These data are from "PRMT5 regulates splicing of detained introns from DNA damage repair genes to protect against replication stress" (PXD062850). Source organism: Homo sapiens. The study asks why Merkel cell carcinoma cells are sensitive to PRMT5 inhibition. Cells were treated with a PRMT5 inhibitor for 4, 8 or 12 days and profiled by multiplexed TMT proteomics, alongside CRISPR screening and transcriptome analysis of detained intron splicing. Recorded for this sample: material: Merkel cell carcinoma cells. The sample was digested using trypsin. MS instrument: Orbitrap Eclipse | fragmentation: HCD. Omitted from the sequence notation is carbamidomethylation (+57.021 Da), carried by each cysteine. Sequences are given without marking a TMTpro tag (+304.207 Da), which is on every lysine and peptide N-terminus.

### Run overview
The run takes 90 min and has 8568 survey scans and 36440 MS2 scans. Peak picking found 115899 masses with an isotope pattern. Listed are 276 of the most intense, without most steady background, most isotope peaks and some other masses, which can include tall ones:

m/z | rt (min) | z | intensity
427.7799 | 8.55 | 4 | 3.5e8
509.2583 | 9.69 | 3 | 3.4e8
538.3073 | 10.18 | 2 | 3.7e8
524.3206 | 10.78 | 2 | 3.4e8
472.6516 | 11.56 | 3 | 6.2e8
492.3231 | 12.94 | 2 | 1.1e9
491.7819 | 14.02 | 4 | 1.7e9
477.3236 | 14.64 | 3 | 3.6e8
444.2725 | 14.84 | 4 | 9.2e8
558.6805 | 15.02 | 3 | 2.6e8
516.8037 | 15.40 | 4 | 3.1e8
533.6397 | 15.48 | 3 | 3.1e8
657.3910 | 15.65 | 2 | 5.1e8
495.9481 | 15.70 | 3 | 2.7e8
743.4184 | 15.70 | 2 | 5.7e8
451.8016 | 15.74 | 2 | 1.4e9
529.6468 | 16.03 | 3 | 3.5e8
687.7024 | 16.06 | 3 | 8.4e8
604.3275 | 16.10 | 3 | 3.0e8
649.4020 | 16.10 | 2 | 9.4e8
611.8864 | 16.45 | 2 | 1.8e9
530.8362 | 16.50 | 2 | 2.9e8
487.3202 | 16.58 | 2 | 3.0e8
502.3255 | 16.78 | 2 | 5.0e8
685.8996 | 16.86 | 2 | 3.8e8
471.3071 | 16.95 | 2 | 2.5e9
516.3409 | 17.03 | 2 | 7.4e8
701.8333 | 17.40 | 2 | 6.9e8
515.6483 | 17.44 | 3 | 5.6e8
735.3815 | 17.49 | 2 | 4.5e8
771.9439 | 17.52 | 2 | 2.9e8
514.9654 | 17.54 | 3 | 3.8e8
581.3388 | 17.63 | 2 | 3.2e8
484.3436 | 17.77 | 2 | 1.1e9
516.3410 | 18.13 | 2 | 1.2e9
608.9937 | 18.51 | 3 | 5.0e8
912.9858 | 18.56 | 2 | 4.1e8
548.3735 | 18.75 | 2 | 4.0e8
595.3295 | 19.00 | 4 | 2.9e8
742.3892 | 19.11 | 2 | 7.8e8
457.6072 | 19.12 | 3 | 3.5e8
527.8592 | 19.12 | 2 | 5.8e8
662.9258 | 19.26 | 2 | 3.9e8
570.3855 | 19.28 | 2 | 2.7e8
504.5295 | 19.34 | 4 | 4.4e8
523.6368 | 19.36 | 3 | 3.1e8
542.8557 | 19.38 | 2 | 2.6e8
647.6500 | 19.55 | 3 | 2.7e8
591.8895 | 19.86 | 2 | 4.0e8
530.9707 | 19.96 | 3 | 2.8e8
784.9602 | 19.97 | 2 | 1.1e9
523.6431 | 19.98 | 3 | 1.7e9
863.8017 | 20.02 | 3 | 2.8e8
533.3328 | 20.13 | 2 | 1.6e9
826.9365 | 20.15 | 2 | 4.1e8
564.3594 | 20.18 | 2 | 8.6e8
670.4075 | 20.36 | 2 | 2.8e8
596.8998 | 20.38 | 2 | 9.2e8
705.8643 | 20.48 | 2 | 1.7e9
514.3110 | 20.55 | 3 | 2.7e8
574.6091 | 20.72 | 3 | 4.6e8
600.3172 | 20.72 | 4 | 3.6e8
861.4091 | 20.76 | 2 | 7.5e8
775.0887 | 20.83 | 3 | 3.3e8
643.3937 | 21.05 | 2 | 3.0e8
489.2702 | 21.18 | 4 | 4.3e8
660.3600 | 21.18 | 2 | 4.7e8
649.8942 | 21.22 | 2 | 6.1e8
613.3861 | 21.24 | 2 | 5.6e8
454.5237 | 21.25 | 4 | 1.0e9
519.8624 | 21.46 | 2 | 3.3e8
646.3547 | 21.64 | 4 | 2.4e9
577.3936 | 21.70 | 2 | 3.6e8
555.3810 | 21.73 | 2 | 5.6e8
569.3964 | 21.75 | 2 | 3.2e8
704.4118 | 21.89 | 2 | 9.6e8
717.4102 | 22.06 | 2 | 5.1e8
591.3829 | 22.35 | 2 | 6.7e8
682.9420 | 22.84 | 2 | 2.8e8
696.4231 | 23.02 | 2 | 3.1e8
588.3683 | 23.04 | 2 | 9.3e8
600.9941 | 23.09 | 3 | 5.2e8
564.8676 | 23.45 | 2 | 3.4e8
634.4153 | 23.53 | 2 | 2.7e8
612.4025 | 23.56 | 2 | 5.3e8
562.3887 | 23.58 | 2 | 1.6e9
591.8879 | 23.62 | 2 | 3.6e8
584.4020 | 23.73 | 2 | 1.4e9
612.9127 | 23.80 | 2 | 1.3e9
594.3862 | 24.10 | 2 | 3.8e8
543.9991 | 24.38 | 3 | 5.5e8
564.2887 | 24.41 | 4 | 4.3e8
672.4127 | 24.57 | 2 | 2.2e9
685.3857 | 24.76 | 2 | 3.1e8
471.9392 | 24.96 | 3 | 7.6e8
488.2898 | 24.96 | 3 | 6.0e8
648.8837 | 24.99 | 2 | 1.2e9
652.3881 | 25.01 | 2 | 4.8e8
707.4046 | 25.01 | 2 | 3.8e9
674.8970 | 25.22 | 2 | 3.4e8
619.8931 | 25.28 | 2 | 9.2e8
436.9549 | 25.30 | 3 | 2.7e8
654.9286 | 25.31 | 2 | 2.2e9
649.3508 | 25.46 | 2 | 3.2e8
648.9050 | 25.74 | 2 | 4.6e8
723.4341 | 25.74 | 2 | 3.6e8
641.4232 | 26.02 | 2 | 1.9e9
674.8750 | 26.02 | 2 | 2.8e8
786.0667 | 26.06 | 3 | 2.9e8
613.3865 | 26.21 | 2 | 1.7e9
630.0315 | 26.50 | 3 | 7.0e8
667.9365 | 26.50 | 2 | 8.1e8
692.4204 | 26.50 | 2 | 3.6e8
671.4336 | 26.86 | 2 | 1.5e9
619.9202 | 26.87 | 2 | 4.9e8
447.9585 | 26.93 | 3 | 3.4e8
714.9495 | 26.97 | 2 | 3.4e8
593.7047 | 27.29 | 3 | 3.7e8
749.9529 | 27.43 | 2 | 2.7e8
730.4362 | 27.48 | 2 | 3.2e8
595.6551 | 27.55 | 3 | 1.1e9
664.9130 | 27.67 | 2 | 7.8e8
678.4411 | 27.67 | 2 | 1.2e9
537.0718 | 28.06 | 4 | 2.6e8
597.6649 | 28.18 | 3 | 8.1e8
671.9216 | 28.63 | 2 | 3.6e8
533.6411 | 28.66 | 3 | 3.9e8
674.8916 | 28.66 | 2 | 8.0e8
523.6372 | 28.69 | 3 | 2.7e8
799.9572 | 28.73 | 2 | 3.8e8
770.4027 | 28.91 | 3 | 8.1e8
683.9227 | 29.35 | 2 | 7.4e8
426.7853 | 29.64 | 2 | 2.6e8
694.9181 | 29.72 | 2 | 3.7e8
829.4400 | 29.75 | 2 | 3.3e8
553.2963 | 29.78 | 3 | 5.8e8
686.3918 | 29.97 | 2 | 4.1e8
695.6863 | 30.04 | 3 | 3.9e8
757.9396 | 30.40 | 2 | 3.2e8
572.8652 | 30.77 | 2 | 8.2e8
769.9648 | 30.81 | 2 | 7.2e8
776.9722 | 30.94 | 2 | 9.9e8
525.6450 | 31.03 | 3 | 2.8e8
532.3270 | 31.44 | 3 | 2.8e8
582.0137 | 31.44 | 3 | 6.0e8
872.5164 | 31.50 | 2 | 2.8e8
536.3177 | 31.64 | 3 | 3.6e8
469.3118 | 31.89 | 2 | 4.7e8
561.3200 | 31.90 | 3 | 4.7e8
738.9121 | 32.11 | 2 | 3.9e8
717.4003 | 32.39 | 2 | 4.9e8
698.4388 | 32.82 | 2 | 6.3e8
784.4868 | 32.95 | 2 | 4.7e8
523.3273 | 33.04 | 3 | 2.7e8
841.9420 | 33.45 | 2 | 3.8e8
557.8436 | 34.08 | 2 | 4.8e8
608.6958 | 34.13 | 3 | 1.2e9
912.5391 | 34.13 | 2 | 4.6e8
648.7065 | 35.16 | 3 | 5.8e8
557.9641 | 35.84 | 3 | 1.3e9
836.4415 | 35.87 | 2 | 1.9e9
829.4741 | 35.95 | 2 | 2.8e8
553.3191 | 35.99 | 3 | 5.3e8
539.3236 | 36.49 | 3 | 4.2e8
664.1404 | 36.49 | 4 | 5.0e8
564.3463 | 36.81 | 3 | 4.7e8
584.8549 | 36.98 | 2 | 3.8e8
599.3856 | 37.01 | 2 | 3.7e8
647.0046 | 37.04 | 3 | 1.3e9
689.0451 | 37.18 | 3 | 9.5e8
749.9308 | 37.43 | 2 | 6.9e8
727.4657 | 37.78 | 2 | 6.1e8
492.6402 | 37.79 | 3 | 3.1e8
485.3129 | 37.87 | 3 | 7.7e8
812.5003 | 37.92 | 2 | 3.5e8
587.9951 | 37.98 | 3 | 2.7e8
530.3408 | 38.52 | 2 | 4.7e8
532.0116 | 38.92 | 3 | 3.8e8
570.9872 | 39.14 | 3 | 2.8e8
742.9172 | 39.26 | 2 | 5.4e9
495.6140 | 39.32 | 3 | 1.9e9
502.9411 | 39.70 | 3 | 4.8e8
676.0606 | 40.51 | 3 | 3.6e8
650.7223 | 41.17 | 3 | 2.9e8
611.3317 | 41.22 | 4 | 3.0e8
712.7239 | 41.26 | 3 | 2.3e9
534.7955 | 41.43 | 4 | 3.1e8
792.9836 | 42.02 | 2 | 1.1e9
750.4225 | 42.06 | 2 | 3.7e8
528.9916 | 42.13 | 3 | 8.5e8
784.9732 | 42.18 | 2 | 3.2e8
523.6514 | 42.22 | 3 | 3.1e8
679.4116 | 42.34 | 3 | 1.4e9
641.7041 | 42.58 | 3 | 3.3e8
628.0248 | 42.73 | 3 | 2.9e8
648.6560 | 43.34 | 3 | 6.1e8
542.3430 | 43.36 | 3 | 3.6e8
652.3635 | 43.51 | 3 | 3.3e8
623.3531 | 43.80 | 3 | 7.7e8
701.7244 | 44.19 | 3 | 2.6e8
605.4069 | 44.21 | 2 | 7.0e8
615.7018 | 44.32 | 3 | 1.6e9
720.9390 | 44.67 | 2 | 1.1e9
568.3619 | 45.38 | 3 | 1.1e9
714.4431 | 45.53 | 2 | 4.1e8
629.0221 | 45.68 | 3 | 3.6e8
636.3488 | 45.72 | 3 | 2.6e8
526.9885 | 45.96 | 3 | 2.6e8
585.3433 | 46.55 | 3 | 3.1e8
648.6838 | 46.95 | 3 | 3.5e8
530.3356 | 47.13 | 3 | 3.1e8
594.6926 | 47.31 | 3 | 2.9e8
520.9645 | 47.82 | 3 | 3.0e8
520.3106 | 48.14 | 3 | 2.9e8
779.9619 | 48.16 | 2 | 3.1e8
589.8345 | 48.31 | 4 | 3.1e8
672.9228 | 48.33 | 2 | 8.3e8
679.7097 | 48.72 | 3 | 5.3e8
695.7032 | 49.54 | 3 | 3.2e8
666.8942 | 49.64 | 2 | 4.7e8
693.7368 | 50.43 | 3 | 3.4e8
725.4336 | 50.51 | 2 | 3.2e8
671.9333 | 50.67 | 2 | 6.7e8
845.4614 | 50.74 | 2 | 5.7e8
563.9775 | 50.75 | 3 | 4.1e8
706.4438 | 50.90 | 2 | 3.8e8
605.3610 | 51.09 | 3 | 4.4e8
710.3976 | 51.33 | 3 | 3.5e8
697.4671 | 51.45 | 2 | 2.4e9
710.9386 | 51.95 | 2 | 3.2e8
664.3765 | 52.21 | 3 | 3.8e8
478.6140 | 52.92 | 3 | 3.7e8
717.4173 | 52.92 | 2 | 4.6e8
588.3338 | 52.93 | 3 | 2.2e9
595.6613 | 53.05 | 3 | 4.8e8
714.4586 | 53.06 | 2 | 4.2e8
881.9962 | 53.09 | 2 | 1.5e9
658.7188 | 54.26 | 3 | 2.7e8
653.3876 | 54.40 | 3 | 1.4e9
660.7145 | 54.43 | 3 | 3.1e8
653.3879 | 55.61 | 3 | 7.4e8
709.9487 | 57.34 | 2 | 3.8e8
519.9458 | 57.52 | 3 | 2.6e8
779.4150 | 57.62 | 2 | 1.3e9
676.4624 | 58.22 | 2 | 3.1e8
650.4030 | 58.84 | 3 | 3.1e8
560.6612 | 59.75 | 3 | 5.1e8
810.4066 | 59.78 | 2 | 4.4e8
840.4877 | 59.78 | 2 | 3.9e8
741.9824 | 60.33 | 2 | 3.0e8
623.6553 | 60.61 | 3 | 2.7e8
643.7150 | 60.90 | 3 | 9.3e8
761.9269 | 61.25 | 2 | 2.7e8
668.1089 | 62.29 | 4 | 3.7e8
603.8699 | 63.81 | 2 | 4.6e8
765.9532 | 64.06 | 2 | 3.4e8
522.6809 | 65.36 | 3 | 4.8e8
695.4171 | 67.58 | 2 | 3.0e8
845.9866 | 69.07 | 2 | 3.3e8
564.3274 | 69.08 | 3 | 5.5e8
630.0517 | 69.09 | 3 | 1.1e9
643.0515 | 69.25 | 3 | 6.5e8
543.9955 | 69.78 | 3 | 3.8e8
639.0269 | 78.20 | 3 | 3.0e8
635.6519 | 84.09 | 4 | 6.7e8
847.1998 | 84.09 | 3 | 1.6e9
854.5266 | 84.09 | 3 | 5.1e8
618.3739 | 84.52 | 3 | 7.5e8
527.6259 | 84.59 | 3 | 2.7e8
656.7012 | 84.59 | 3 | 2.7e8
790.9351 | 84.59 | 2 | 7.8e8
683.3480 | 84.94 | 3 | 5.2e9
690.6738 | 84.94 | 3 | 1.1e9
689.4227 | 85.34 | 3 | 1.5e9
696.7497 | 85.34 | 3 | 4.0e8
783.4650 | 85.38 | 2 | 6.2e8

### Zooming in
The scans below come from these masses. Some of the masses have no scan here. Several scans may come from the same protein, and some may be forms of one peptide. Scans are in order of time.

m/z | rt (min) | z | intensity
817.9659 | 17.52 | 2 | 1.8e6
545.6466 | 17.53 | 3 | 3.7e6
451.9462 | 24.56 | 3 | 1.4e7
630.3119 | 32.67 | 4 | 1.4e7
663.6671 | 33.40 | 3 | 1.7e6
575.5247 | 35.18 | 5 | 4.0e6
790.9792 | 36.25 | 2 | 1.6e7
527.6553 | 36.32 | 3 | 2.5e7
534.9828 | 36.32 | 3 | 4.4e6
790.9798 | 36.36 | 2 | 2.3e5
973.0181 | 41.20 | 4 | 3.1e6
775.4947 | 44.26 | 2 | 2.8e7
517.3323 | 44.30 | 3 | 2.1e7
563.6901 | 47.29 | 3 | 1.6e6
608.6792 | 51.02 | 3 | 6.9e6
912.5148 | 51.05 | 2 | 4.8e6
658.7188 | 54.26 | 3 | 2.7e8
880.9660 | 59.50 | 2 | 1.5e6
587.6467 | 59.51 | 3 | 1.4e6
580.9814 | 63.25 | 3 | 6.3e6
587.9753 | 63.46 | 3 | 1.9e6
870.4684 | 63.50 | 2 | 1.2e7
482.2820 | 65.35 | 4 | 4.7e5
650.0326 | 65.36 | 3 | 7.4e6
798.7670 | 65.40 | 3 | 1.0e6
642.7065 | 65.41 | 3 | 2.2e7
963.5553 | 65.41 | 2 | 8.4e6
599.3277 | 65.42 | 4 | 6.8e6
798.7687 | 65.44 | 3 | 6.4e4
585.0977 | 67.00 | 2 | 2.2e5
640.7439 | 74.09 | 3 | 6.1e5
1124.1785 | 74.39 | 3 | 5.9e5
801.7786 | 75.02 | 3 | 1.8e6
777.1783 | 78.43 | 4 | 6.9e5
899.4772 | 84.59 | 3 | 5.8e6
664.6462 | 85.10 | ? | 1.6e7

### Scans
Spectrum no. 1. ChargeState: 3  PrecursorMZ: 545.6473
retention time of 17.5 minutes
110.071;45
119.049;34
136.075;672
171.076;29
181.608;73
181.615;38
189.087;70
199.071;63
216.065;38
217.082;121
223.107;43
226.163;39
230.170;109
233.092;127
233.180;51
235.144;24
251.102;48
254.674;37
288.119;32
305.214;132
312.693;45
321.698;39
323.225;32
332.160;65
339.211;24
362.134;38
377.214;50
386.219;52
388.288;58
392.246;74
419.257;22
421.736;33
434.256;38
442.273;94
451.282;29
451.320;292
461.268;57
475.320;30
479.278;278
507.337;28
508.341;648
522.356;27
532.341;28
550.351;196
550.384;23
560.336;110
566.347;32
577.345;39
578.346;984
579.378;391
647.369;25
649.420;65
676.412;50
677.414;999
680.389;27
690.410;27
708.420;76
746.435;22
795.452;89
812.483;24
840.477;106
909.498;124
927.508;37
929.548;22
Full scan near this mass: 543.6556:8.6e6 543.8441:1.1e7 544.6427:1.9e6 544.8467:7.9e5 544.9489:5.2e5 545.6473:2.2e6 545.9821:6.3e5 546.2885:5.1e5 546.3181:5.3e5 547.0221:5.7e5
Matched peaks:
451.32 y1
305.21 cleaved tag
442.27 b1
386.22 b4(2+)
377.21 b4-18(2+)
312.69 b3-18(2+)
110.07 Imm-H
226.16 y1(2+)
321.70 b3(2+)
421.74 b5(2+)
566.35 y2
680.39 y3
ID: HLSEALNDK - fairly confident, 90%
Source protein: Exocyst complex component 7 (EXOC7, Q9UPT5)

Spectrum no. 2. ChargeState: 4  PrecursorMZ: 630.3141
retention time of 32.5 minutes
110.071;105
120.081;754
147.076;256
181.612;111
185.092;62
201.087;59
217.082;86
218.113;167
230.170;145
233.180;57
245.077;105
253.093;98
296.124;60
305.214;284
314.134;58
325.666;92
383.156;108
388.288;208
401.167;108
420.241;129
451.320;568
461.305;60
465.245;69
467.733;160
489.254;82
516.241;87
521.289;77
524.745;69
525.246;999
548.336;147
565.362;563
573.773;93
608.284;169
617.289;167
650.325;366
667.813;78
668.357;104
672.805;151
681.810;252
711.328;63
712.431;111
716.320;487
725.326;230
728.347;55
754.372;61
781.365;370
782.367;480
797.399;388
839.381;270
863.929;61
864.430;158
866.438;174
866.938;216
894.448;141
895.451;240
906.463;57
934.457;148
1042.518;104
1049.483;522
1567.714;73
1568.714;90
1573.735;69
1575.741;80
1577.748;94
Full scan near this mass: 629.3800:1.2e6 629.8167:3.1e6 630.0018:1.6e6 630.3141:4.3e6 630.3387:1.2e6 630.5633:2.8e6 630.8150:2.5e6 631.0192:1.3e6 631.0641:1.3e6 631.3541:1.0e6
Matched peaks:
525.25 b6(2+)
120.08 Imm-F
451.32 y1
565.36 y2
1049.48 b6
716.32 b10-18(2+)
797.40 b4
305.21 cleaved tag
839.38 b12(2+)
681.81 b9(2+)
725.33 b10(2+)
608.28 b8-18(2+)
617.29 b8(2+)
467.73 b5(2+)
672.81 b9-18(2+)
934.46 b5
548.34 y2-17
420.24 b1
712.43 y3
401.17 internal PSES
110.07 Imm-H
245.08 internal DE
668.36 b3
253.09 internal HD
573.77 b7(2+)
516.24 b6-18(2+)
217.08 internal SE
521.29 b2
185.09 internal PS
296.12 internal PSE-18
314.13 internal PSE
906.46 a5
ID: DTFEHDPSESIDEFNK - confident, 99%
Source protein: Bcl-2-associated transcription factor 1 (BCLAF1, Q9NYF8)

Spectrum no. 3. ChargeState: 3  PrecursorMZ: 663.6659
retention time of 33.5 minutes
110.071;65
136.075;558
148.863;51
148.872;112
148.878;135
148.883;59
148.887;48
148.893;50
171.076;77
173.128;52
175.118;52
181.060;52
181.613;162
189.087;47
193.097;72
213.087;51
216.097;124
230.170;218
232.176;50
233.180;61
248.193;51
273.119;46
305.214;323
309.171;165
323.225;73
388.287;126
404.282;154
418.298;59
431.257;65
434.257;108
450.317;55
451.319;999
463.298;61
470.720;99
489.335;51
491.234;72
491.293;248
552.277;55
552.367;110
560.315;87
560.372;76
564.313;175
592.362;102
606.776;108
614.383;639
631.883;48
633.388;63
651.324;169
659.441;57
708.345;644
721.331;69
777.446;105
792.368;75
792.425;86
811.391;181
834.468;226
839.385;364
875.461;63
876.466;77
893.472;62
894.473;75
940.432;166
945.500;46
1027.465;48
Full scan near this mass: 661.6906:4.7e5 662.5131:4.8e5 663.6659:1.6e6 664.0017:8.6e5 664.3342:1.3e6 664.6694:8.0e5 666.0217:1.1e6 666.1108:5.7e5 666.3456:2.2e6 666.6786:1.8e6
Matched peaks:
451.32 y1
708.35 b3
614.38 y2
136.08 Imm-Y
839.39 b4
305.21 cleaved tag
491.29 b1
834.47 y4
811.39 a4
651.32 b2
940.43 b5
216.10 internal SQ
777.45 y3
171.08 internal TS-18
463.30 a1
1027.47 b6
189.09 internal TS
945.50 y5-17
273.12 internal SQG
ID: WCGMTSQGYYK - confident, 99%
Source protein: Procollagen galactosyltransferase 1 (COLGALT1, Q8NBJ5)

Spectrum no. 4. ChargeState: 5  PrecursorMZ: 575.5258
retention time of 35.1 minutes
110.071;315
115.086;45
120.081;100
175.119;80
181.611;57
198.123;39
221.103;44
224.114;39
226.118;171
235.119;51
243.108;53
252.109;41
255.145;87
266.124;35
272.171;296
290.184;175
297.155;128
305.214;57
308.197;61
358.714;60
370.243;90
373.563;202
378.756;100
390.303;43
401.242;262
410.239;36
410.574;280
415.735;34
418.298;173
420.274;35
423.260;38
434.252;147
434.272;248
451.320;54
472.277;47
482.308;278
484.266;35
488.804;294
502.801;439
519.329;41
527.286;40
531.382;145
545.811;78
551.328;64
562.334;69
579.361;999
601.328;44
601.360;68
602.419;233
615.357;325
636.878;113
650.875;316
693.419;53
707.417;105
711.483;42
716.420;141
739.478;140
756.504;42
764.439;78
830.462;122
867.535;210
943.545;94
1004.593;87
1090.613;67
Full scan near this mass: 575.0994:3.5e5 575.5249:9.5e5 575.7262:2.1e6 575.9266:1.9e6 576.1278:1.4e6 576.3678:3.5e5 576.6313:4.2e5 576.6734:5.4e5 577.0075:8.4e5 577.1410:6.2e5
Matched peaks:
579.36 y5
502.80 b6(2+)
615.36 b8(2+)
650.88 b9(2+)
110.07 Imm-H
272.17 y2
410.57 b8(3+)
482.31 y4
434.27 b5(2+)
602.42 b3
867.54 b5
290.18 y5(2+)
418.30 b1
226.12 internal PQ
434.25 b9(3+)
531.38 b2
716.42 y6
739.48 b4
297.16 internal PQA
830.46 y7
707.42 b10(2+)
120.08 Imm-F
943.55 y8
370.24 b4(2+)
1004.59 b6
255.15 y2-17
175.12 y1
764.44 b11(2+)
545.81 y9(2+)
562.33 y5-17
1090.61 y9
551.33 b7(2+)
308.20 internal PPI
358.71 y6(2+)
305.21 cleaved tag
243.11 internal NQ
235.12 internal HP
472.28 y8(2+)
601.33 y10-17(2+)
390.30 a1
711.48 a4
252.11 internal NH
198.12 internal PQ-28
224.11 internal NH-28
410.24 internal PQAI
266.12 internal HQ
415.74 y7(2+)
ID: LLAHQHPQAINQQFLNHPPIPR - confident, 99%
Source protein: DNA-binding protein SATB2 (SATB2, Q9UPW6)

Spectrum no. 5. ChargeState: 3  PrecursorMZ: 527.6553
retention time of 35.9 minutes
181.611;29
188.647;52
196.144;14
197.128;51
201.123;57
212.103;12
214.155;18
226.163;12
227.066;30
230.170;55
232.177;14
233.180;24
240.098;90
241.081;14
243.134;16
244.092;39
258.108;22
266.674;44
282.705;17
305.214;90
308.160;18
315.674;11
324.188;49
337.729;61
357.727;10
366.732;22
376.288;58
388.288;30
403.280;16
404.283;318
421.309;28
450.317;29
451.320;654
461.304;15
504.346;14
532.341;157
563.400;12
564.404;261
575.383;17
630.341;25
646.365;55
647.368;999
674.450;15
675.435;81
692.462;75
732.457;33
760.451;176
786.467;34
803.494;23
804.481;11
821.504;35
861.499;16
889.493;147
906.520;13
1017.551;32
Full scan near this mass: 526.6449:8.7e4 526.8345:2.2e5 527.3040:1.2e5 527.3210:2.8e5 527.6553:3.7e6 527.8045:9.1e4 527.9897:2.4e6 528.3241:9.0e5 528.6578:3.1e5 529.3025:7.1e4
Matched peaks:
647.37 b3
451.32 y1
404.28 b1
564.40 y2
760.45 b4
532.34 b2
889.49 b5
240.10 internal EQ-18
305.21 cleaved tag
675.44 y3-17
692.46 y3
376.29 a1
244.09 internal QD
821.50 y4
732.46 a4
1017.55 b6
630.34 b3-17
803.49 y4-18
258.11 internal EQ
282.71 y2(2+)
861.50 a5
243.13 internal IE
674.45 y3-18
504.35 a2
226.16 y1(2+)
804.48 y4-17
ID: VQDIEQLK - confident, 99%
Source protein: Sister chromatid cohesion protein PDS5 homolog B (PDS5B, Q9NTI5)

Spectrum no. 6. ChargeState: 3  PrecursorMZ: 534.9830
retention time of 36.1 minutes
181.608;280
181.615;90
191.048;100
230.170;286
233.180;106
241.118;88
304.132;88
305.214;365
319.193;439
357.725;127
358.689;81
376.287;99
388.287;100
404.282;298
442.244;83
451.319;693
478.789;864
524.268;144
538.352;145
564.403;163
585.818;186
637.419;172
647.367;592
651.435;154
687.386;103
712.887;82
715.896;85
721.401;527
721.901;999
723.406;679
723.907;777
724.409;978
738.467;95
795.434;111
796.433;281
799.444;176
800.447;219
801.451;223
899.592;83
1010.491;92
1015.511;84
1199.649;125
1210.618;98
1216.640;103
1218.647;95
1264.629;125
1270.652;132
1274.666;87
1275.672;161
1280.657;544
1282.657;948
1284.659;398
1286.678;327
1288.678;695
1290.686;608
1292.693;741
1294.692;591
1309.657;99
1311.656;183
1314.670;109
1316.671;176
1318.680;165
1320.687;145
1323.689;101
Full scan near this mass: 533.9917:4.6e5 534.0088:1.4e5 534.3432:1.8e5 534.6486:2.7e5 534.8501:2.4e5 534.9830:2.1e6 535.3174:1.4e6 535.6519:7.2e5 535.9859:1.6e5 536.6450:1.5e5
Against scan 5, the neutral mass is about 21.98 Da heavier. Shared peaks include that scan's b1, b3, y1 and y2.
Matched peaks:
478.79 y5(2+)
451.32 y1
647.37 b3
305.21 cleaved tag
404.28 b1
564.40 y2
1199.65 y7
376.29 a1
ID: VQDIEQLK + a sodium ion in place of a proton (+21.982 Da) (site open) - fairly confident, 90%
Source protein: Sister chromatid cohesion protein PDS5 homolog B (PDS5B, Q9NTI5)

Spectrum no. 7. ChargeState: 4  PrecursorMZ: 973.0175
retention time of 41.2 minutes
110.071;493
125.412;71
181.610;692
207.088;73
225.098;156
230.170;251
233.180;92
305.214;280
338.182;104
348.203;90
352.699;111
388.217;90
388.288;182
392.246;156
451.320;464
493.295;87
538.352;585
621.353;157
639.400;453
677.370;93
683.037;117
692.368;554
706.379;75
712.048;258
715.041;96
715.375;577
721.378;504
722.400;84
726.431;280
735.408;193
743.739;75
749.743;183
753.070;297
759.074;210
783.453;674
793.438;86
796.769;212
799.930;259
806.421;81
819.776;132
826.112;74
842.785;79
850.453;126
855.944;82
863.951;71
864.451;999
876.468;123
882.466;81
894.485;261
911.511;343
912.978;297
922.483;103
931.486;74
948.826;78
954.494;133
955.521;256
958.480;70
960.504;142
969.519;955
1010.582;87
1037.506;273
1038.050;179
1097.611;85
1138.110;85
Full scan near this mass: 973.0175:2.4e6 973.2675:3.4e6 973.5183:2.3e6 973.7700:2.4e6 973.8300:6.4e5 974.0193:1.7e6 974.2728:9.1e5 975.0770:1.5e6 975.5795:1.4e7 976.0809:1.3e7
Matched peaks:
864.45 b10(2+)
969.52 b12(2+)
783.45 y5
538.35 y2
692.37 b13(3+)
721.38 b14(3+)
110.07 Imm-H
451.32 y1
639.40 y3
911.51 y6
912.98 b11(2+)
305.21 cleaved tag
726.43 y4
1037.51 b7
894.49 y6-17
799.93 b9(2+)
796.77 b16(3+)
759.07 b15(3+)
735.41 b8(2+)
1038.05 b13(2+)
621.35 b3
225.10 internal HS
392.25 b1
960.50 b21(3+)
338.18 internal LHS
922.48 b6
348.20 internal PLH
1010.58 y7
493.30 b2
793.44 b5
1097.61 y8
1138.11 b15(2+)
722.40 b4
855.94 b10-17(2+)
806.42 internal EDKE
931.49 b20(3+)
207.09 internal HS-18
ID: STQTAEDKEEPLHSIISSTESVQGSTSK - confident, 99%
Source protein: Heat shock protein 75 kDa, mitochondrial (TRAP1, Q12931)

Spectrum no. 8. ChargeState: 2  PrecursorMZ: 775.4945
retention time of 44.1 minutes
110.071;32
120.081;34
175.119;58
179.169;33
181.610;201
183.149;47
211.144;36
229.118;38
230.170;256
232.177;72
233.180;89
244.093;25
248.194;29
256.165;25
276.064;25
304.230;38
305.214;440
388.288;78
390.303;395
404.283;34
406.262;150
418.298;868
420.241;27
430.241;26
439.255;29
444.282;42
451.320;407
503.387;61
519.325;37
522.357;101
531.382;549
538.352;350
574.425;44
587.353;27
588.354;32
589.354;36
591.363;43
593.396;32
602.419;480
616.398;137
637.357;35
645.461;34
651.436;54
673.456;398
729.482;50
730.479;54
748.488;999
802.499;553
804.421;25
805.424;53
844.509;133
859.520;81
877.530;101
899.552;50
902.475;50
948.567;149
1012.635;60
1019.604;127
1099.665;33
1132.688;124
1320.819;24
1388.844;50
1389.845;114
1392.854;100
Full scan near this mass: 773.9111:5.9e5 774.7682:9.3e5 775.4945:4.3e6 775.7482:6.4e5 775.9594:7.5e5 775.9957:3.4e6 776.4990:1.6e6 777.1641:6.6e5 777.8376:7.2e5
Matched peaks:
748.49 y4
418.30 b1
802.50 b5
531.38 b2
602.42 b3
305.21 cleaved tag
451.32 y1
673.46 b4
390.30 a1
538.35 y2
948.57 y6
1019.60 y7
1132.69 y8
877.53 y5
859.52 y5-18
503.39 a2
1012.64 b7
651.44 y3
730.48 y4-18
899.55 b6
183.15 internal PL-28
574.43 a3
211.14 internal PL
645.46 a4
1099.67 b8
256.17 internal LAA
ID: LLAAEPLSK - confident, 99%
Source protein: Procollagen galactosyltransferase 1 (COLGALT1, Q8NBJ5)

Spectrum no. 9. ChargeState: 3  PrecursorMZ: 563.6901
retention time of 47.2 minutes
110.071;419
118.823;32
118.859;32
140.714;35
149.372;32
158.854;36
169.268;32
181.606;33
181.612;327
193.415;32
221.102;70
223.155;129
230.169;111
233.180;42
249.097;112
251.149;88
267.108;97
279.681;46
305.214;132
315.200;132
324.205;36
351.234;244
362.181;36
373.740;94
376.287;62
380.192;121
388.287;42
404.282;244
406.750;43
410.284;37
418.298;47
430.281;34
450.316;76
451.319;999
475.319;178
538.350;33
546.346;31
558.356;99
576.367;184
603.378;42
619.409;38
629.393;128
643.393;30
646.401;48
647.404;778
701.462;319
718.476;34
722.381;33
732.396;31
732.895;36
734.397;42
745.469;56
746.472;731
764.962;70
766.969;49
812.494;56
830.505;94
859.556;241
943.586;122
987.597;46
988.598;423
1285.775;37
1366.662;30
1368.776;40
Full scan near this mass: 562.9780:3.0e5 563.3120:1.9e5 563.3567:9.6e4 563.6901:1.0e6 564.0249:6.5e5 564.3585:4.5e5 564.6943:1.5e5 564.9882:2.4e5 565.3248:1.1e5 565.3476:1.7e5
Matched peaks:
451.32 y1
647.40 b4
746.47 b5
988.60 b7
110.07 Imm-H
701.46 y3
404.28 b1
351.23 y3(2+)
859.56 b6
576.37 b3
475.32 b2
305.21 cleaved tag
223.16 internal HI-28
629.39 b4-18
943.59 y5
380.19 internal LEH
249.10 internal EH-18
558.36 b3-18
267.11 internal EH
830.51 y4
251.15 internal HI
376.29 a1
812.49 y4-18
406.75 y4-18(2+)
619.41 a4
1285.78 y9
362.18 internal LEH-18
718.48 a5
643.39 y9(2+)
ID: VATAVLEHIK - confident, 99%
Source protein: Sec1 family domain-containing protein 1 (SCFD1, Q8WVM8)

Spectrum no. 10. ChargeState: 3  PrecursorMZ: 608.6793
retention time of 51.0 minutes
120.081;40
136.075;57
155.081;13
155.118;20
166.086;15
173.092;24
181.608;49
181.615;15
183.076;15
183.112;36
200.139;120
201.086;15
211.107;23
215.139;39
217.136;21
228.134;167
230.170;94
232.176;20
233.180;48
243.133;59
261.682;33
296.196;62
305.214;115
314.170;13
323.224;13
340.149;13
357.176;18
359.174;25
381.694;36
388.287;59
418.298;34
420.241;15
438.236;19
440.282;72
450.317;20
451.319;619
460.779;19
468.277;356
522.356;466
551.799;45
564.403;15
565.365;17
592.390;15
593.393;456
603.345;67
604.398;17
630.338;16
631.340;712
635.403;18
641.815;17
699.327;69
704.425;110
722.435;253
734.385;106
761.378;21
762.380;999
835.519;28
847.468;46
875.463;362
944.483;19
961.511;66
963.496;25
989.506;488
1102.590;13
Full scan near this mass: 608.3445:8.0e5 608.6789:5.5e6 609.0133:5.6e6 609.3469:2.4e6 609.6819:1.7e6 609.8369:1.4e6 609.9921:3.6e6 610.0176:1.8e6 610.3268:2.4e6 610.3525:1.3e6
Matched peaks:
762.38 b3
631.34 b2
451.32 y1
989.51 b5
522.36 y2
593.39 y3
875.46 b4
468.28 b1
722.44 y4
228.13 internal LN
200.14 internal LN-28
305.21 cleaved tag
704.43 y4-18
734.39 a3
440.28 a1
603.35 a2
961.51 a5
243.13 internal IE
136.08 Imm-Y
847.47 a4
215.14 internal IE-28
261.68 y2(2+)
835.52 y5
359.17 internal MLN
173.09 internal EA-28
357.18 internal NIE
201.09 internal EA
183.08 internal EA-18
314.17 internal IEA
1102.59 b6
ID: YYMLNIEAAK - confident, 99%
Source protein: Sorting nexin-5 (SNX5, Q9Y5X3)

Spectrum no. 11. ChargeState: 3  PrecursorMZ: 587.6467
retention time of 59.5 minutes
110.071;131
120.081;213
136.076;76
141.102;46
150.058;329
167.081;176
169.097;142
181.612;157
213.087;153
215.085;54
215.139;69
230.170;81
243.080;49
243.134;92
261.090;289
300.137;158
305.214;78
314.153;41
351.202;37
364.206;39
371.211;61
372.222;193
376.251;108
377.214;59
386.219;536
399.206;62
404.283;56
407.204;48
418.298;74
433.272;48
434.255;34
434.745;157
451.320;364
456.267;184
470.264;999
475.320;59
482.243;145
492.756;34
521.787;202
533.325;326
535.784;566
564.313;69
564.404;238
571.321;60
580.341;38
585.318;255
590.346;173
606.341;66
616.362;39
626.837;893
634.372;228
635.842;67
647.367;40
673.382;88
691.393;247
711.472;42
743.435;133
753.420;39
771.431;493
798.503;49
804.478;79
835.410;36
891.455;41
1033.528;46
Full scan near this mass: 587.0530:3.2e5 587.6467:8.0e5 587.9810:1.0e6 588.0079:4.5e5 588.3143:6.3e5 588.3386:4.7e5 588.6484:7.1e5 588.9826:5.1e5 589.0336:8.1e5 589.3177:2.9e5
Matched peaks:
470.26 b6(2+)
626.84 b9-18(2+)
535.78 b7(2+)
386.22 b4(2+)
771.43 b4
150.06 y1
533.33 b2
261.09 y2-18
585.32 b8(2+)
634.37 b3
300.14 internal PAM
434.75 b5(2+)
169.10 internal PA
743.44 a4
110.07 Imm-H
243.13 internal LE
305.21 cleaved tag
418.30 b1
215.14 internal LE-28
635.84 b9(2+)
399.21 internal PAMV
377.21 b4-18(2+)
407.20 internal THPA
141.10 internal PA-28
753.42 b4-18
616.36 b3-18
ID: LDTHPAMVTVLEM - confident, 99%
Source protein: Heat shock protein 75 kDa, mitochondrial (TRAP1, Q12931)

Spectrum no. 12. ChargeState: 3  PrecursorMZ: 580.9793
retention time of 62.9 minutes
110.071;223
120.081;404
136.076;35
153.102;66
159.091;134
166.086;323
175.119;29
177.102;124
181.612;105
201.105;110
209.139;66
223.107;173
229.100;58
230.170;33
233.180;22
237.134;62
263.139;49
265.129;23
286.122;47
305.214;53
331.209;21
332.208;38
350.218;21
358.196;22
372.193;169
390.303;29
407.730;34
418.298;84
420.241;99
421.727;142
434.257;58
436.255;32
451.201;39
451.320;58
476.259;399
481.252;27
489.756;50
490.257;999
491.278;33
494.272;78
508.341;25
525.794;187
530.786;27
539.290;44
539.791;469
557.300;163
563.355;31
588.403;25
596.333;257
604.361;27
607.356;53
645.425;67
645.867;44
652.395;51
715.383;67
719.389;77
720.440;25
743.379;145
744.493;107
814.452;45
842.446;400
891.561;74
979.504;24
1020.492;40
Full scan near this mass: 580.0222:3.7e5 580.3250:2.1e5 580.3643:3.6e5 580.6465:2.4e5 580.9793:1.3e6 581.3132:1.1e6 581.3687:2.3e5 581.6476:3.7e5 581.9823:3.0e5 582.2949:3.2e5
Matched peaks:
476.26 y4-18
159.09 Imm-W
494.27 y4
719.39 b4
434.26 b1
305.21 cleaved tag
607.36 y5
1020.49 b6
136.08 Imm-Y
491.28 b2
175.12 y1
604.36 b3
720.44 y6
331.21 y3
ID: EGLDWDLIYVGR picked at isotope +1 - fairly confident, 85%
Source protein: Procollagen galactosyltransferase 1 (COLGALT1, Q8NBJ5)

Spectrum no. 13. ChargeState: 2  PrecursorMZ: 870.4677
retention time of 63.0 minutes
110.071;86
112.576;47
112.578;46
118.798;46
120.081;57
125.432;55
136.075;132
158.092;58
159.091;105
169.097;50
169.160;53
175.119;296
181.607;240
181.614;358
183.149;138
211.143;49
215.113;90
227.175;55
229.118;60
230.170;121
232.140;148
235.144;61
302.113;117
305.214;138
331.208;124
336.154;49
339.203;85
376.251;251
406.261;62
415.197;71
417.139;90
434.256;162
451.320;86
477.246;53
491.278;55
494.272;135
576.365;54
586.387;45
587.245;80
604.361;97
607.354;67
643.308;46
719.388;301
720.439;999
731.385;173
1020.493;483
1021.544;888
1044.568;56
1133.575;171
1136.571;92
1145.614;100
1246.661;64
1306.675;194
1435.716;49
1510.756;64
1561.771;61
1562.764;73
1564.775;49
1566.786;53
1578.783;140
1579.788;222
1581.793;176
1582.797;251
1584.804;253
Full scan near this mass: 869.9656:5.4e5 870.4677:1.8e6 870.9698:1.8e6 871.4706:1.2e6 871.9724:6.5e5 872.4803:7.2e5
Matched peaks:
720.44 y6
1021.54 y8
1020.49 b6
719.39 b4
175.12 y1
1306.68 y11
1133.58 b7
434.26 b1
232.14 y2
305.21 cleaved tag
494.27 y4
136.08 Imm-Y
331.21 y3
302.11 internal DW
159.09 Imm-W
604.36 b3
1136.57 y9
215.11 y2-17
417.14 internal DWD
415.20 internal LDW
607.35 y5
1246.66 b8
406.26 a1
229.12 internal LD
158.09 y1-17
227.18 internal LI
491.28 b2
576.37 a3
477.25 y4-17
ID: EGLDWDLIYVGR - confident, 99%
Source protein: Procollagen galactosyltransferase 1 (COLGALT1, Q8NBJ5)

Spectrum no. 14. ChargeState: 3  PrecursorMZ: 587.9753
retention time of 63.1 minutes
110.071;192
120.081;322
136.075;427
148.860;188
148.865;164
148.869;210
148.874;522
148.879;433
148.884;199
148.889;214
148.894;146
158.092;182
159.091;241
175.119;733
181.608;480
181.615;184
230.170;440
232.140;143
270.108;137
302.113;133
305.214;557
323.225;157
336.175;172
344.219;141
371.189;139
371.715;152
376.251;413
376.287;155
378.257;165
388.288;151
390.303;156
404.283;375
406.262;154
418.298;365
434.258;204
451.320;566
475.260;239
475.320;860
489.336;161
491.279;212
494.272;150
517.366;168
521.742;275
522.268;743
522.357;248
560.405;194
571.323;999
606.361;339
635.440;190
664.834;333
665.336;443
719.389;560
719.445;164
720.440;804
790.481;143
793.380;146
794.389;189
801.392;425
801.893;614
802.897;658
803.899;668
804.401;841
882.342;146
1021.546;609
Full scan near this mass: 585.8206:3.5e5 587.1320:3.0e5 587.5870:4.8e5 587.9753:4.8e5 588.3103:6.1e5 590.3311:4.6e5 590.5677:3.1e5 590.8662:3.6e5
Relative to scan 13, this peptide measures about 21.98 Da heavier. Shared peaks include that scan's b1, b2, b4, y1, y2, y4 and y6.
Matched peaks:
720.44 y6
522.27 y8(2+)
175.12 y1
719.39 b4
305.21 cleaved tag
665.34 y11(2+) M+1
136.08 Imm-Y
664.83 y11(2+)
159.09 Imm-W
491.28 b2
434.26 b1
158.09 y1-17
406.26 a1
494.27 y4
232.14 y2
ID: EGLDWDLIYVGR + a sodium ion in place of a proton (+21.982 Da) (site open) - fairly confident, 90%
Source protein: Procollagen galactosyltransferase 1 (COLGALT1, Q8NBJ5)

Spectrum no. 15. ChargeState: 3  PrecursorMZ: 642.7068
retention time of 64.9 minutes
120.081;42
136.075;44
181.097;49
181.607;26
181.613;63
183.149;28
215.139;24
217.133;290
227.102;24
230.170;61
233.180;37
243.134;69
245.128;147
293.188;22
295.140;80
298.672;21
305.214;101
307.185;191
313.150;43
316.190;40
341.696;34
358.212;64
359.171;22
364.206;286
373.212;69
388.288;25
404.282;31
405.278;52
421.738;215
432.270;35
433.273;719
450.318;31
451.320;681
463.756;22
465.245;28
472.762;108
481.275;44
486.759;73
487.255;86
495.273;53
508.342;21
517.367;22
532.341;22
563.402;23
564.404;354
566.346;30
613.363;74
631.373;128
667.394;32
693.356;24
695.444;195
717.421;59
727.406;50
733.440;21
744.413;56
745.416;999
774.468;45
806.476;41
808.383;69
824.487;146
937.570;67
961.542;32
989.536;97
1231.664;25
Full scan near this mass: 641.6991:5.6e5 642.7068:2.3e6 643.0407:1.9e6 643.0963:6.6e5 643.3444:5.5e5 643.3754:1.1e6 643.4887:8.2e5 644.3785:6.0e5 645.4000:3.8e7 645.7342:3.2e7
Matched peaks:
745.42 b4
433.27 b1
451.32 y1
564.40 y2
217.13 internal PF-28
695.44 y3
245.13 internal PF
824.49 y4
631.37 b3
305.21 cleaved tag
989.54 b6
487.26 internal PFLE
295.14 internal PTN-18
613.36 b3-18
243.13 internal LE
937.57 y5
358.21 internal PFL
717.42 a4
405.28 a1
727.41 b4-18
313.15 internal PTN
120.08 Imm-F
806.48 y4-18
961.54 a6
1231.66 b8
215.14 internal LE-28
359.17 internal NPF
ID: QPTNPFLEMIK - confident, 99%
Source protein: Sister chromatid cohesion protein PDS5 homolog B (PDS5B, Q9NTI5)

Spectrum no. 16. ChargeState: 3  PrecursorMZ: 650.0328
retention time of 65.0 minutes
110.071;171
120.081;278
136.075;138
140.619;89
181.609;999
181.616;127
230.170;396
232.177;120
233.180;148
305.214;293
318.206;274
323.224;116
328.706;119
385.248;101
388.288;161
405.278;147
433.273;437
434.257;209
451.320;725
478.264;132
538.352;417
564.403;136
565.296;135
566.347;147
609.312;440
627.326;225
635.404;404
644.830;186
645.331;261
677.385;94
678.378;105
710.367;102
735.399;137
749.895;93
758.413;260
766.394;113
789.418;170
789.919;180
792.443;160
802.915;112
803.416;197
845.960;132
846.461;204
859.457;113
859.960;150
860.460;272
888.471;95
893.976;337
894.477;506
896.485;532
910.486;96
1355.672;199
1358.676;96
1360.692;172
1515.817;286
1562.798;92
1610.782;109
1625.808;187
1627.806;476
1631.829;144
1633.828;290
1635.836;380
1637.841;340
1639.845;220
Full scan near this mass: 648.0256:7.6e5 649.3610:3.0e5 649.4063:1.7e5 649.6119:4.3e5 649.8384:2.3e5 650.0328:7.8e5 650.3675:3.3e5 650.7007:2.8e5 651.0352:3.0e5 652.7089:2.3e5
Matched peaks:
451.32 y1
433.27 b1
305.21 cleaved tag
1515.82 y10
120.08 Imm-F
758.41 y10(2+)
846.46 y4
405.28 a1
564.40 y2
749.90 y10-17(2+)
ID: QPTNPFLEMIK and a sodium ion in place of a proton (+21.982 Da), position not fixed by the fragments - doubtful, 25%
Source protein: Sister chromatid cohesion protein PDS5 homolog B (PDS5B, Q9NTI5), if the peptide is right

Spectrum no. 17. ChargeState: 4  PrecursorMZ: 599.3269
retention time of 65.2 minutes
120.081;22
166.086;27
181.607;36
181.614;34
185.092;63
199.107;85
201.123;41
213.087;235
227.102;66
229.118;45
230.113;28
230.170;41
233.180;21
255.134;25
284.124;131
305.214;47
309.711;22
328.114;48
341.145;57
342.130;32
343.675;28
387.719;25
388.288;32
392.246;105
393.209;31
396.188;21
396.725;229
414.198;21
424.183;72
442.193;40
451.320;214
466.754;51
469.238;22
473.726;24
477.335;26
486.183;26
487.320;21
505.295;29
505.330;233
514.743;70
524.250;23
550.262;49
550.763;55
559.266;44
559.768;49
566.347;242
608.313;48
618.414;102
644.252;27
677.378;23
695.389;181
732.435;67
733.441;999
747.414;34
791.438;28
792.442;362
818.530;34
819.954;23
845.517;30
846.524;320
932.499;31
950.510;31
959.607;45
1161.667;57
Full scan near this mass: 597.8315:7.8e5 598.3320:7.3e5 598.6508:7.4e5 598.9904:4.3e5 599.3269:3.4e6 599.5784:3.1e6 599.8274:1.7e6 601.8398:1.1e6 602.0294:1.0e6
Matched peaks:
733.44 b4
792.44 y4
846.52 b5
566.35 y2
213.09 internal DP
505.33 b2
396.73 y4(2+)
451.32 y1
695.39 y3
284.12 internal PDA
392.25 b1
618.41 b3
199.11 internal TP
227.10 internal PE
185.09 internal DP-28
1161.67 b8
341.15 internal PDAG
466.75 y6-18(2+)
328.11 internal DPD
608.31 y9-18(2+)
305.21 cleaved tag
229.12 internal LD
959.61 b6
201.12 internal IS
442.19 internal PDAGT
818.53 a5
342.13 internal PED
932.50 y6-18
950.51 y6
230.11 internal AGT
477.34 a2
387.72 y4-18(2+)
677.38 y3-18
487.32 b2-18
ID: SLLDIISDPDAGTPEDK - confident, 99%
Source protein: Sec1 family domain-containing protein 1 (SCFD1, Q8WVM8)

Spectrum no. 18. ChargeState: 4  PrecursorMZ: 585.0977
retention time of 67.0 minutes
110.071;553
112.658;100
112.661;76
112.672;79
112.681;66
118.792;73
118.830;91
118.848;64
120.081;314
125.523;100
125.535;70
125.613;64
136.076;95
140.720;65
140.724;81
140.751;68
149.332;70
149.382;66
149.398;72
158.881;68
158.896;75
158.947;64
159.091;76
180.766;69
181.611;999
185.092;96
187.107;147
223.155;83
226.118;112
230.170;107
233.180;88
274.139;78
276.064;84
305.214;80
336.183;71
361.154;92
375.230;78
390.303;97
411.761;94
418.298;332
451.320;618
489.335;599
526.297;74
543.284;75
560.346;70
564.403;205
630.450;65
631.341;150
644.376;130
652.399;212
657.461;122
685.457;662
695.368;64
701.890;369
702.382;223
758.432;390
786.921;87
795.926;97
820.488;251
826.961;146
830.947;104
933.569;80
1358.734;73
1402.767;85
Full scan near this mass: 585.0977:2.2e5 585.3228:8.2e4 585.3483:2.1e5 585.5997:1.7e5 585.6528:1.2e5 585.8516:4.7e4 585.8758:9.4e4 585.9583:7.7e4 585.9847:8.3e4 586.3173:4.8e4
Matched peaks:
685.46 b4
451.32 y1
489.34 b2
110.07 Imm-H
758.43 y11(2+)
701.89 y10(2+)
418.30 b1
564.40 y2
826.96 y12(2+)
644.38 y9(2+)
657.46 a4
830.95 b13(2+)
390.30 a1
411.76 b5(2+)
1402.77 y10
305.21 cleaved tag
695.37 b10(2+)
ID: IAPVHIDTESISALIK plus a sodium ion in place of a proton (+21.982 Da), site not determined - fairly confident, 90%
Source protein: Sister chromatid cohesion protein PDS5 homolog B (PDS5B, Q9NTI5)

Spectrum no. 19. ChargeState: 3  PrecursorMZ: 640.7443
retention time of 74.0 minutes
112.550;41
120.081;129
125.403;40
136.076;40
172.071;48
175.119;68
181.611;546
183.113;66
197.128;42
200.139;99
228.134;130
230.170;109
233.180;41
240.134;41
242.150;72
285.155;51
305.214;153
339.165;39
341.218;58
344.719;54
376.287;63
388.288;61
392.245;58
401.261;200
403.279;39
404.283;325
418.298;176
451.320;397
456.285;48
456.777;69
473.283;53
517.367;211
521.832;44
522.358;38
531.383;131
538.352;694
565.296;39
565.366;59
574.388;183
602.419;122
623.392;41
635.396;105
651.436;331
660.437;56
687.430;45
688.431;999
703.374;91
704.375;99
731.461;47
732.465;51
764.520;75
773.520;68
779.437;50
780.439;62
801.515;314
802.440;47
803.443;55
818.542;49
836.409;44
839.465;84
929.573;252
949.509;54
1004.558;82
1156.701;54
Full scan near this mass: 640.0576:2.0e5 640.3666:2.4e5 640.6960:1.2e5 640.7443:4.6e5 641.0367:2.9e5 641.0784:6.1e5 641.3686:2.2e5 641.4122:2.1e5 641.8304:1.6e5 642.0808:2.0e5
Matched peaks:
688.43 b4
538.35 y2
451.32 y1
651.44 y3
404.28 b1
801.52 b5
929.57 b6
517.37 b2
574.39 b3
305.21 cleaved tag
228.13 internal NL
200.14 internal NL-28
764.52 y4
242.15 internal LQ
773.52 a5
376.29 a1
341.22 internal LNL
660.44 a4
1156.70 b8
285.16 internal LGN
172.07 internal GN
ID: VLGNLQLNLLSK - confident, 99%
Source protein: Exocyst complex component 7 (EXOC7, Q9UPT5)
Probably mixed in: LLAESADLVTELQGR [z=3] - y1 175.12, y4 473.28, b2 531.38, b3 602.42, y6 703.37, b4 731.46, y7 802.44, b7 1004.56

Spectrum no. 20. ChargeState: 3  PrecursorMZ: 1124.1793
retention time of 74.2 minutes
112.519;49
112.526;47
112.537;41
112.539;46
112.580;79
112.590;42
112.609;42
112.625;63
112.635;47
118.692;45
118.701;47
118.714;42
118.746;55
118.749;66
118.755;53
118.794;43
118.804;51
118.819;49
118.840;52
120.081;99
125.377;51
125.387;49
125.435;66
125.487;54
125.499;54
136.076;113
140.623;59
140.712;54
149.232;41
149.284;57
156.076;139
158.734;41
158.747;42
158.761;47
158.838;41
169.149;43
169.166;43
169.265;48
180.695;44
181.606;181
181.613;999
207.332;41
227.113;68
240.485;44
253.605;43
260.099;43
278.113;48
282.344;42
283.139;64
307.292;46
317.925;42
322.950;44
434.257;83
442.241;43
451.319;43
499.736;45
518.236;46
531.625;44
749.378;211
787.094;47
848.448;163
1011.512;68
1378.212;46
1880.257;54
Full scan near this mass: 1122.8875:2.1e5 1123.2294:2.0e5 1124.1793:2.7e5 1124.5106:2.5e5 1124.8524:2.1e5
Matched peaks: no ion series assigned
ID: none found

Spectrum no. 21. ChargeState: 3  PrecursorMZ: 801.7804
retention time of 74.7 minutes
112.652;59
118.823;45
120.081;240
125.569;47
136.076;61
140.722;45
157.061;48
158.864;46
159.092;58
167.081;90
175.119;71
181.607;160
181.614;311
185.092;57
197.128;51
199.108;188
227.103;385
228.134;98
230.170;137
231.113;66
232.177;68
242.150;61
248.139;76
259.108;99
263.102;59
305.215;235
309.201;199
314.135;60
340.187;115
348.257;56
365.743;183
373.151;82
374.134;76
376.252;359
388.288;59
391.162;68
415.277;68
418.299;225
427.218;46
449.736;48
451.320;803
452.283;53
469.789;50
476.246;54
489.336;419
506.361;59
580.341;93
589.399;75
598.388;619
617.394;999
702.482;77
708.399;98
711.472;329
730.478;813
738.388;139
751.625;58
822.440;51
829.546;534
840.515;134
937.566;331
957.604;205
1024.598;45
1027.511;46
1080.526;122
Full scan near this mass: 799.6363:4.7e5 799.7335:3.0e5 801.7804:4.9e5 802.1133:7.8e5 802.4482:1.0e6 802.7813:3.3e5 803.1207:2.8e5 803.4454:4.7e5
Matched peaks:
617.39 b3
730.48 b4
451.32 y1
598.39 y2
829.55 b5
489.34 b2
227.10 internal PE
376.25 b1
937.57 y5
711.47 y3
120.08 Imm-F
305.22 cleaved tag
957.60 b6
199.11 internal PE-28
840.52 y4
340.19 internal PEL
228.13 internal VQ
167.08 internal SP-18
702.48 a4
589.40 a3
391.16 internal QFD
242.15 internal LQ
314.14 internal SPE
263.10 internal FD
185.09 internal SP
348.26 a1
427.22 internal SPEL
1024.60 y6
ID: ALQLVQFDCSPELFK - confident, 99%
Source protein: E3 SUMO-protein ligase PIAS4 (PIAS4, Q8N2W9)

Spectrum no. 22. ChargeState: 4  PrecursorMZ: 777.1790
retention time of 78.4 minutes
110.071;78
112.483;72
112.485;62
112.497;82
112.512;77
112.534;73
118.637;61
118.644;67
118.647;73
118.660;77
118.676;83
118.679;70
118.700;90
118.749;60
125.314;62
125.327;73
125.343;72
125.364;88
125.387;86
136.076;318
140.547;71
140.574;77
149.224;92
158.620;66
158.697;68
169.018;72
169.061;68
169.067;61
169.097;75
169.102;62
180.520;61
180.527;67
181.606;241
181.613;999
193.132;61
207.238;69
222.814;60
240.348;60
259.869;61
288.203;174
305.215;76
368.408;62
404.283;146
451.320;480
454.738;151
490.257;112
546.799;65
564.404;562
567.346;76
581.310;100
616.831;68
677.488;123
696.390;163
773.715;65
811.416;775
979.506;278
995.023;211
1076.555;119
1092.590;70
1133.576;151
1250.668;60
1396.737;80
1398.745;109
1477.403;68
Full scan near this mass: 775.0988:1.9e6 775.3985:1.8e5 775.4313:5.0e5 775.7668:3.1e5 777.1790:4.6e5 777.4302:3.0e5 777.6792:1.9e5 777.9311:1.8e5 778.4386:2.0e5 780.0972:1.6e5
Matched peaks:
811.42 b4
564.40 y2
451.32 y1
136.08 Imm-Y
979.51 b6
995.02 b15(2+)
696.39 b3
1133.58 b17(2+)
404.28 b1
677.49 y3
1076.56 b16(2+)
110.07 Imm-H
305.22 cleaved tag
567.35 b2
169.10 internal PA
1092.59 b7
1250.67 b9
ID: VYEDPALSAIFLHNNYNYILK - confident, 99%
Source protein: Exocyst complex component 7 (EXOC7, Q9UPT5)

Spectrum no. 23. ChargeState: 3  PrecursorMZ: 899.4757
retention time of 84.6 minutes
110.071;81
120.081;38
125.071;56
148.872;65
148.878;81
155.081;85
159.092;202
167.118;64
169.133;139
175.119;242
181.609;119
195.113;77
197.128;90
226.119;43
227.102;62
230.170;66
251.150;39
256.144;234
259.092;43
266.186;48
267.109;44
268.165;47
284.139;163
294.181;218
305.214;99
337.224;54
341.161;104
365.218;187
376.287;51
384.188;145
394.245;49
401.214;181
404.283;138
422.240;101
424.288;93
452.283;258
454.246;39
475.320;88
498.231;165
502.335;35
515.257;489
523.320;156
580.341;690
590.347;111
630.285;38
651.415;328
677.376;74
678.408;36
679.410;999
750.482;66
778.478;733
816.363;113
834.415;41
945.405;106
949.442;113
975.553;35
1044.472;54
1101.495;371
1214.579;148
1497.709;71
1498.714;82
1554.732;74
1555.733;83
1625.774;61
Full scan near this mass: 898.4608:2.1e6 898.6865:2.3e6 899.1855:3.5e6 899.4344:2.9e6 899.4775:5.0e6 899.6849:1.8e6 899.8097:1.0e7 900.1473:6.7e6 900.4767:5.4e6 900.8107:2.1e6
Matched peaks:
679.41 b4
778.48 b5
580.34 b3
515.26 y4
1101.50 y9
651.42 a4
452.28 b1
175.12 y1
256.14 internal PW-28
294.18 internal VPP
159.09 Imm-W
365.22 internal PPVA
401.21 y3
498.23 y4-17
284.14 internal PW
523.32 b2
1214.58 y10
384.19 y3-17
169.13 internal VP-28
816.36 y6
945.41 y7
341.16 internal GPW
422.24 internal PPVAG
305.21 cleaved tag
424.29 a1
197.13 internal VP
155.08 internal GP
1555.73 y13 M+1
1498.71 y12 M+1
195.11 internal PP
1554.73 y13
1497.71 y12
750.48 a5
167.12 internal PP-28
227.10 internal PE
1625.77 y14
1044.47 y8
268.17 internal PVA
226.12 internal AGP
454.25 internal GPWL
630.29 y5
120.08 Imm-F
ID: FAGVVPPVAGPWLGVEWDNPER - confident, 99%
Source protein: Tubulin-specific chaperone E (TBCE, Q15813)
Probably mixed in: VADEDDVDNEEAALLHEEATM[Oxidation]TIEELLTR [z=4] - b2 475.32, y4 502.34, b3 590.35, b5 834.42, b6 949.44

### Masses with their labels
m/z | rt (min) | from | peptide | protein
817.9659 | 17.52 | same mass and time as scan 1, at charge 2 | HLSEALNDK | EXOC7
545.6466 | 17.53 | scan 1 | HLSEALNDK | EXOC7
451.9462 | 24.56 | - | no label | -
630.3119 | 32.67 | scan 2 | DTFEHDPSESIDEFNK | BCLAF1
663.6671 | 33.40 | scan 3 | WCGMTSQGYYK | COLGALT1
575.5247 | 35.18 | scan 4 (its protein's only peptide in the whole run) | LLAHQHPQAINQQFLNHPPIPR | SATB2 (rests on one peptide)
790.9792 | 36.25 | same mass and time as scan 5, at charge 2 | VQDIEQLK | PDS5B
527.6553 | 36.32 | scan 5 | VQDIEQLK | PDS5B
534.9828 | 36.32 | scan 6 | VQDIEQLK and a sodium ion in place of a proton (+21.982 Da), position not fixed by the fragments | PDS5B
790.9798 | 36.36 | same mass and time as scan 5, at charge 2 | VQDIEQLK | PDS5B
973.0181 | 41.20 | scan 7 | STQTAEDKEEPLHSIISSTESVQGSTSK | TRAP1
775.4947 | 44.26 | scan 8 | LLAAEPLSK | COLGALT1
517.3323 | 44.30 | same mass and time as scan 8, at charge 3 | LLAAEPLSK | COLGALT1
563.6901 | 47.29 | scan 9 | VATAVLEHIK | SCFD1
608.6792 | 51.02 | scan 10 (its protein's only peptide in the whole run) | YYMLNIEAAK | SNX5 (rests on one peptide)
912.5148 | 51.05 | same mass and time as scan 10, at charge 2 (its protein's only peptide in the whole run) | YYMLNIEAAK | SNX5 (rests on one peptide)
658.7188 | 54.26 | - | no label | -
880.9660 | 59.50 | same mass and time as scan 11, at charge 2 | LDTHPAMVTVLEM | TRAP1
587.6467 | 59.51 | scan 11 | LDTHPAMVTVLEM | TRAP1
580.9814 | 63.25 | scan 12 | EGLDWDLIYVGR picked at isotope +1 | COLGALT1
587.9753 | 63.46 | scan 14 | EGLDWDLIYVGR, carrying a sodium ion in place of a proton (+21.982 Da) at an undetermined site | COLGALT1
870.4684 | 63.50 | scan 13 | EGLDWDLIYVGR | COLGALT1
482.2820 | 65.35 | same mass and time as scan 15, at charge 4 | QPTNPFLEMIK | PDS5B
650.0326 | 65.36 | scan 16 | QPTNPFLEMIK and a sodium ion in place of a proton (+21.982 Da), position not fixed by the fragments (only a guess) | PDS5B, if the peptide is right
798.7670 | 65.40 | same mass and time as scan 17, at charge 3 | SLLDIISDPDAGTPEDK | SCFD1
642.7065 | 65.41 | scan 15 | QPTNPFLEMIK | PDS5B
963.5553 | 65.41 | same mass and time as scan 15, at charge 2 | QPTNPFLEMIK | PDS5B
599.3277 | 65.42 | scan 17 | SLLDIISDPDAGTPEDK | SCFD1
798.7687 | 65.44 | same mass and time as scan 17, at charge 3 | SLLDIISDPDAGTPEDK | SCFD1
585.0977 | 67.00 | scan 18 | IAPVHIDTESISALIK with a sodium ion in place of a proton (+21.982 Da) (unlocalised) | PDS5B
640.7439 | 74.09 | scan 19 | VLGNLQLNLLSK | EXOC7
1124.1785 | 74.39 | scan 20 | no label | -
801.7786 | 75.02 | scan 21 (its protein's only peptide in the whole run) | ALQLVQFDCSPELFK | PIAS4 (rests on one peptide)
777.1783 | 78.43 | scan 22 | VYEDPALSAIFLHNNYNYILK | EXOC7
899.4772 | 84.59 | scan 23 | FAGVVPPVAGPWLGVEWDNPER | TBCE
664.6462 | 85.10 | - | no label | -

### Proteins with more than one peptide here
- Scans 1, 19 and 22: 3 peptides of Exocyst complex component 7 (EXOC7, Q9UPT5). These scans cover residues 338-346, 552-563 and 566-586 of its 735 residues.
- Scans 3, 8, 12, 13 and 14: 3 peptides of Procollagen galactosyltransferase 1 (COLGALT1, Q8NBJ5). These scans cover residues 202-212, 458-469 and 509-517 of its 622 residues.
- Scans 5, 6, 15 and 18: 3 peptides of Sister chromatid cohesion protein PDS5 homolog B (PDS5B, Q9NTI5). These scans cover residues 592-602, 608-623 and 1008-1015 of its 1447 residues. Scan 16 may belong here too.
- Scans 7 and 11: 2 peptides of Heat shock protein 75 kDa, mitochondrial (TRAP1, Q12931). These scans cover residues 60-87 and 603-615 of its 704 residues.
- Scans 9 and 17: 2 peptides of Sec1 family domain-containing protein 1 (SCFD1, Q8WVM8). These scans cover residues 405-414 and 437-453 of its 642 residues.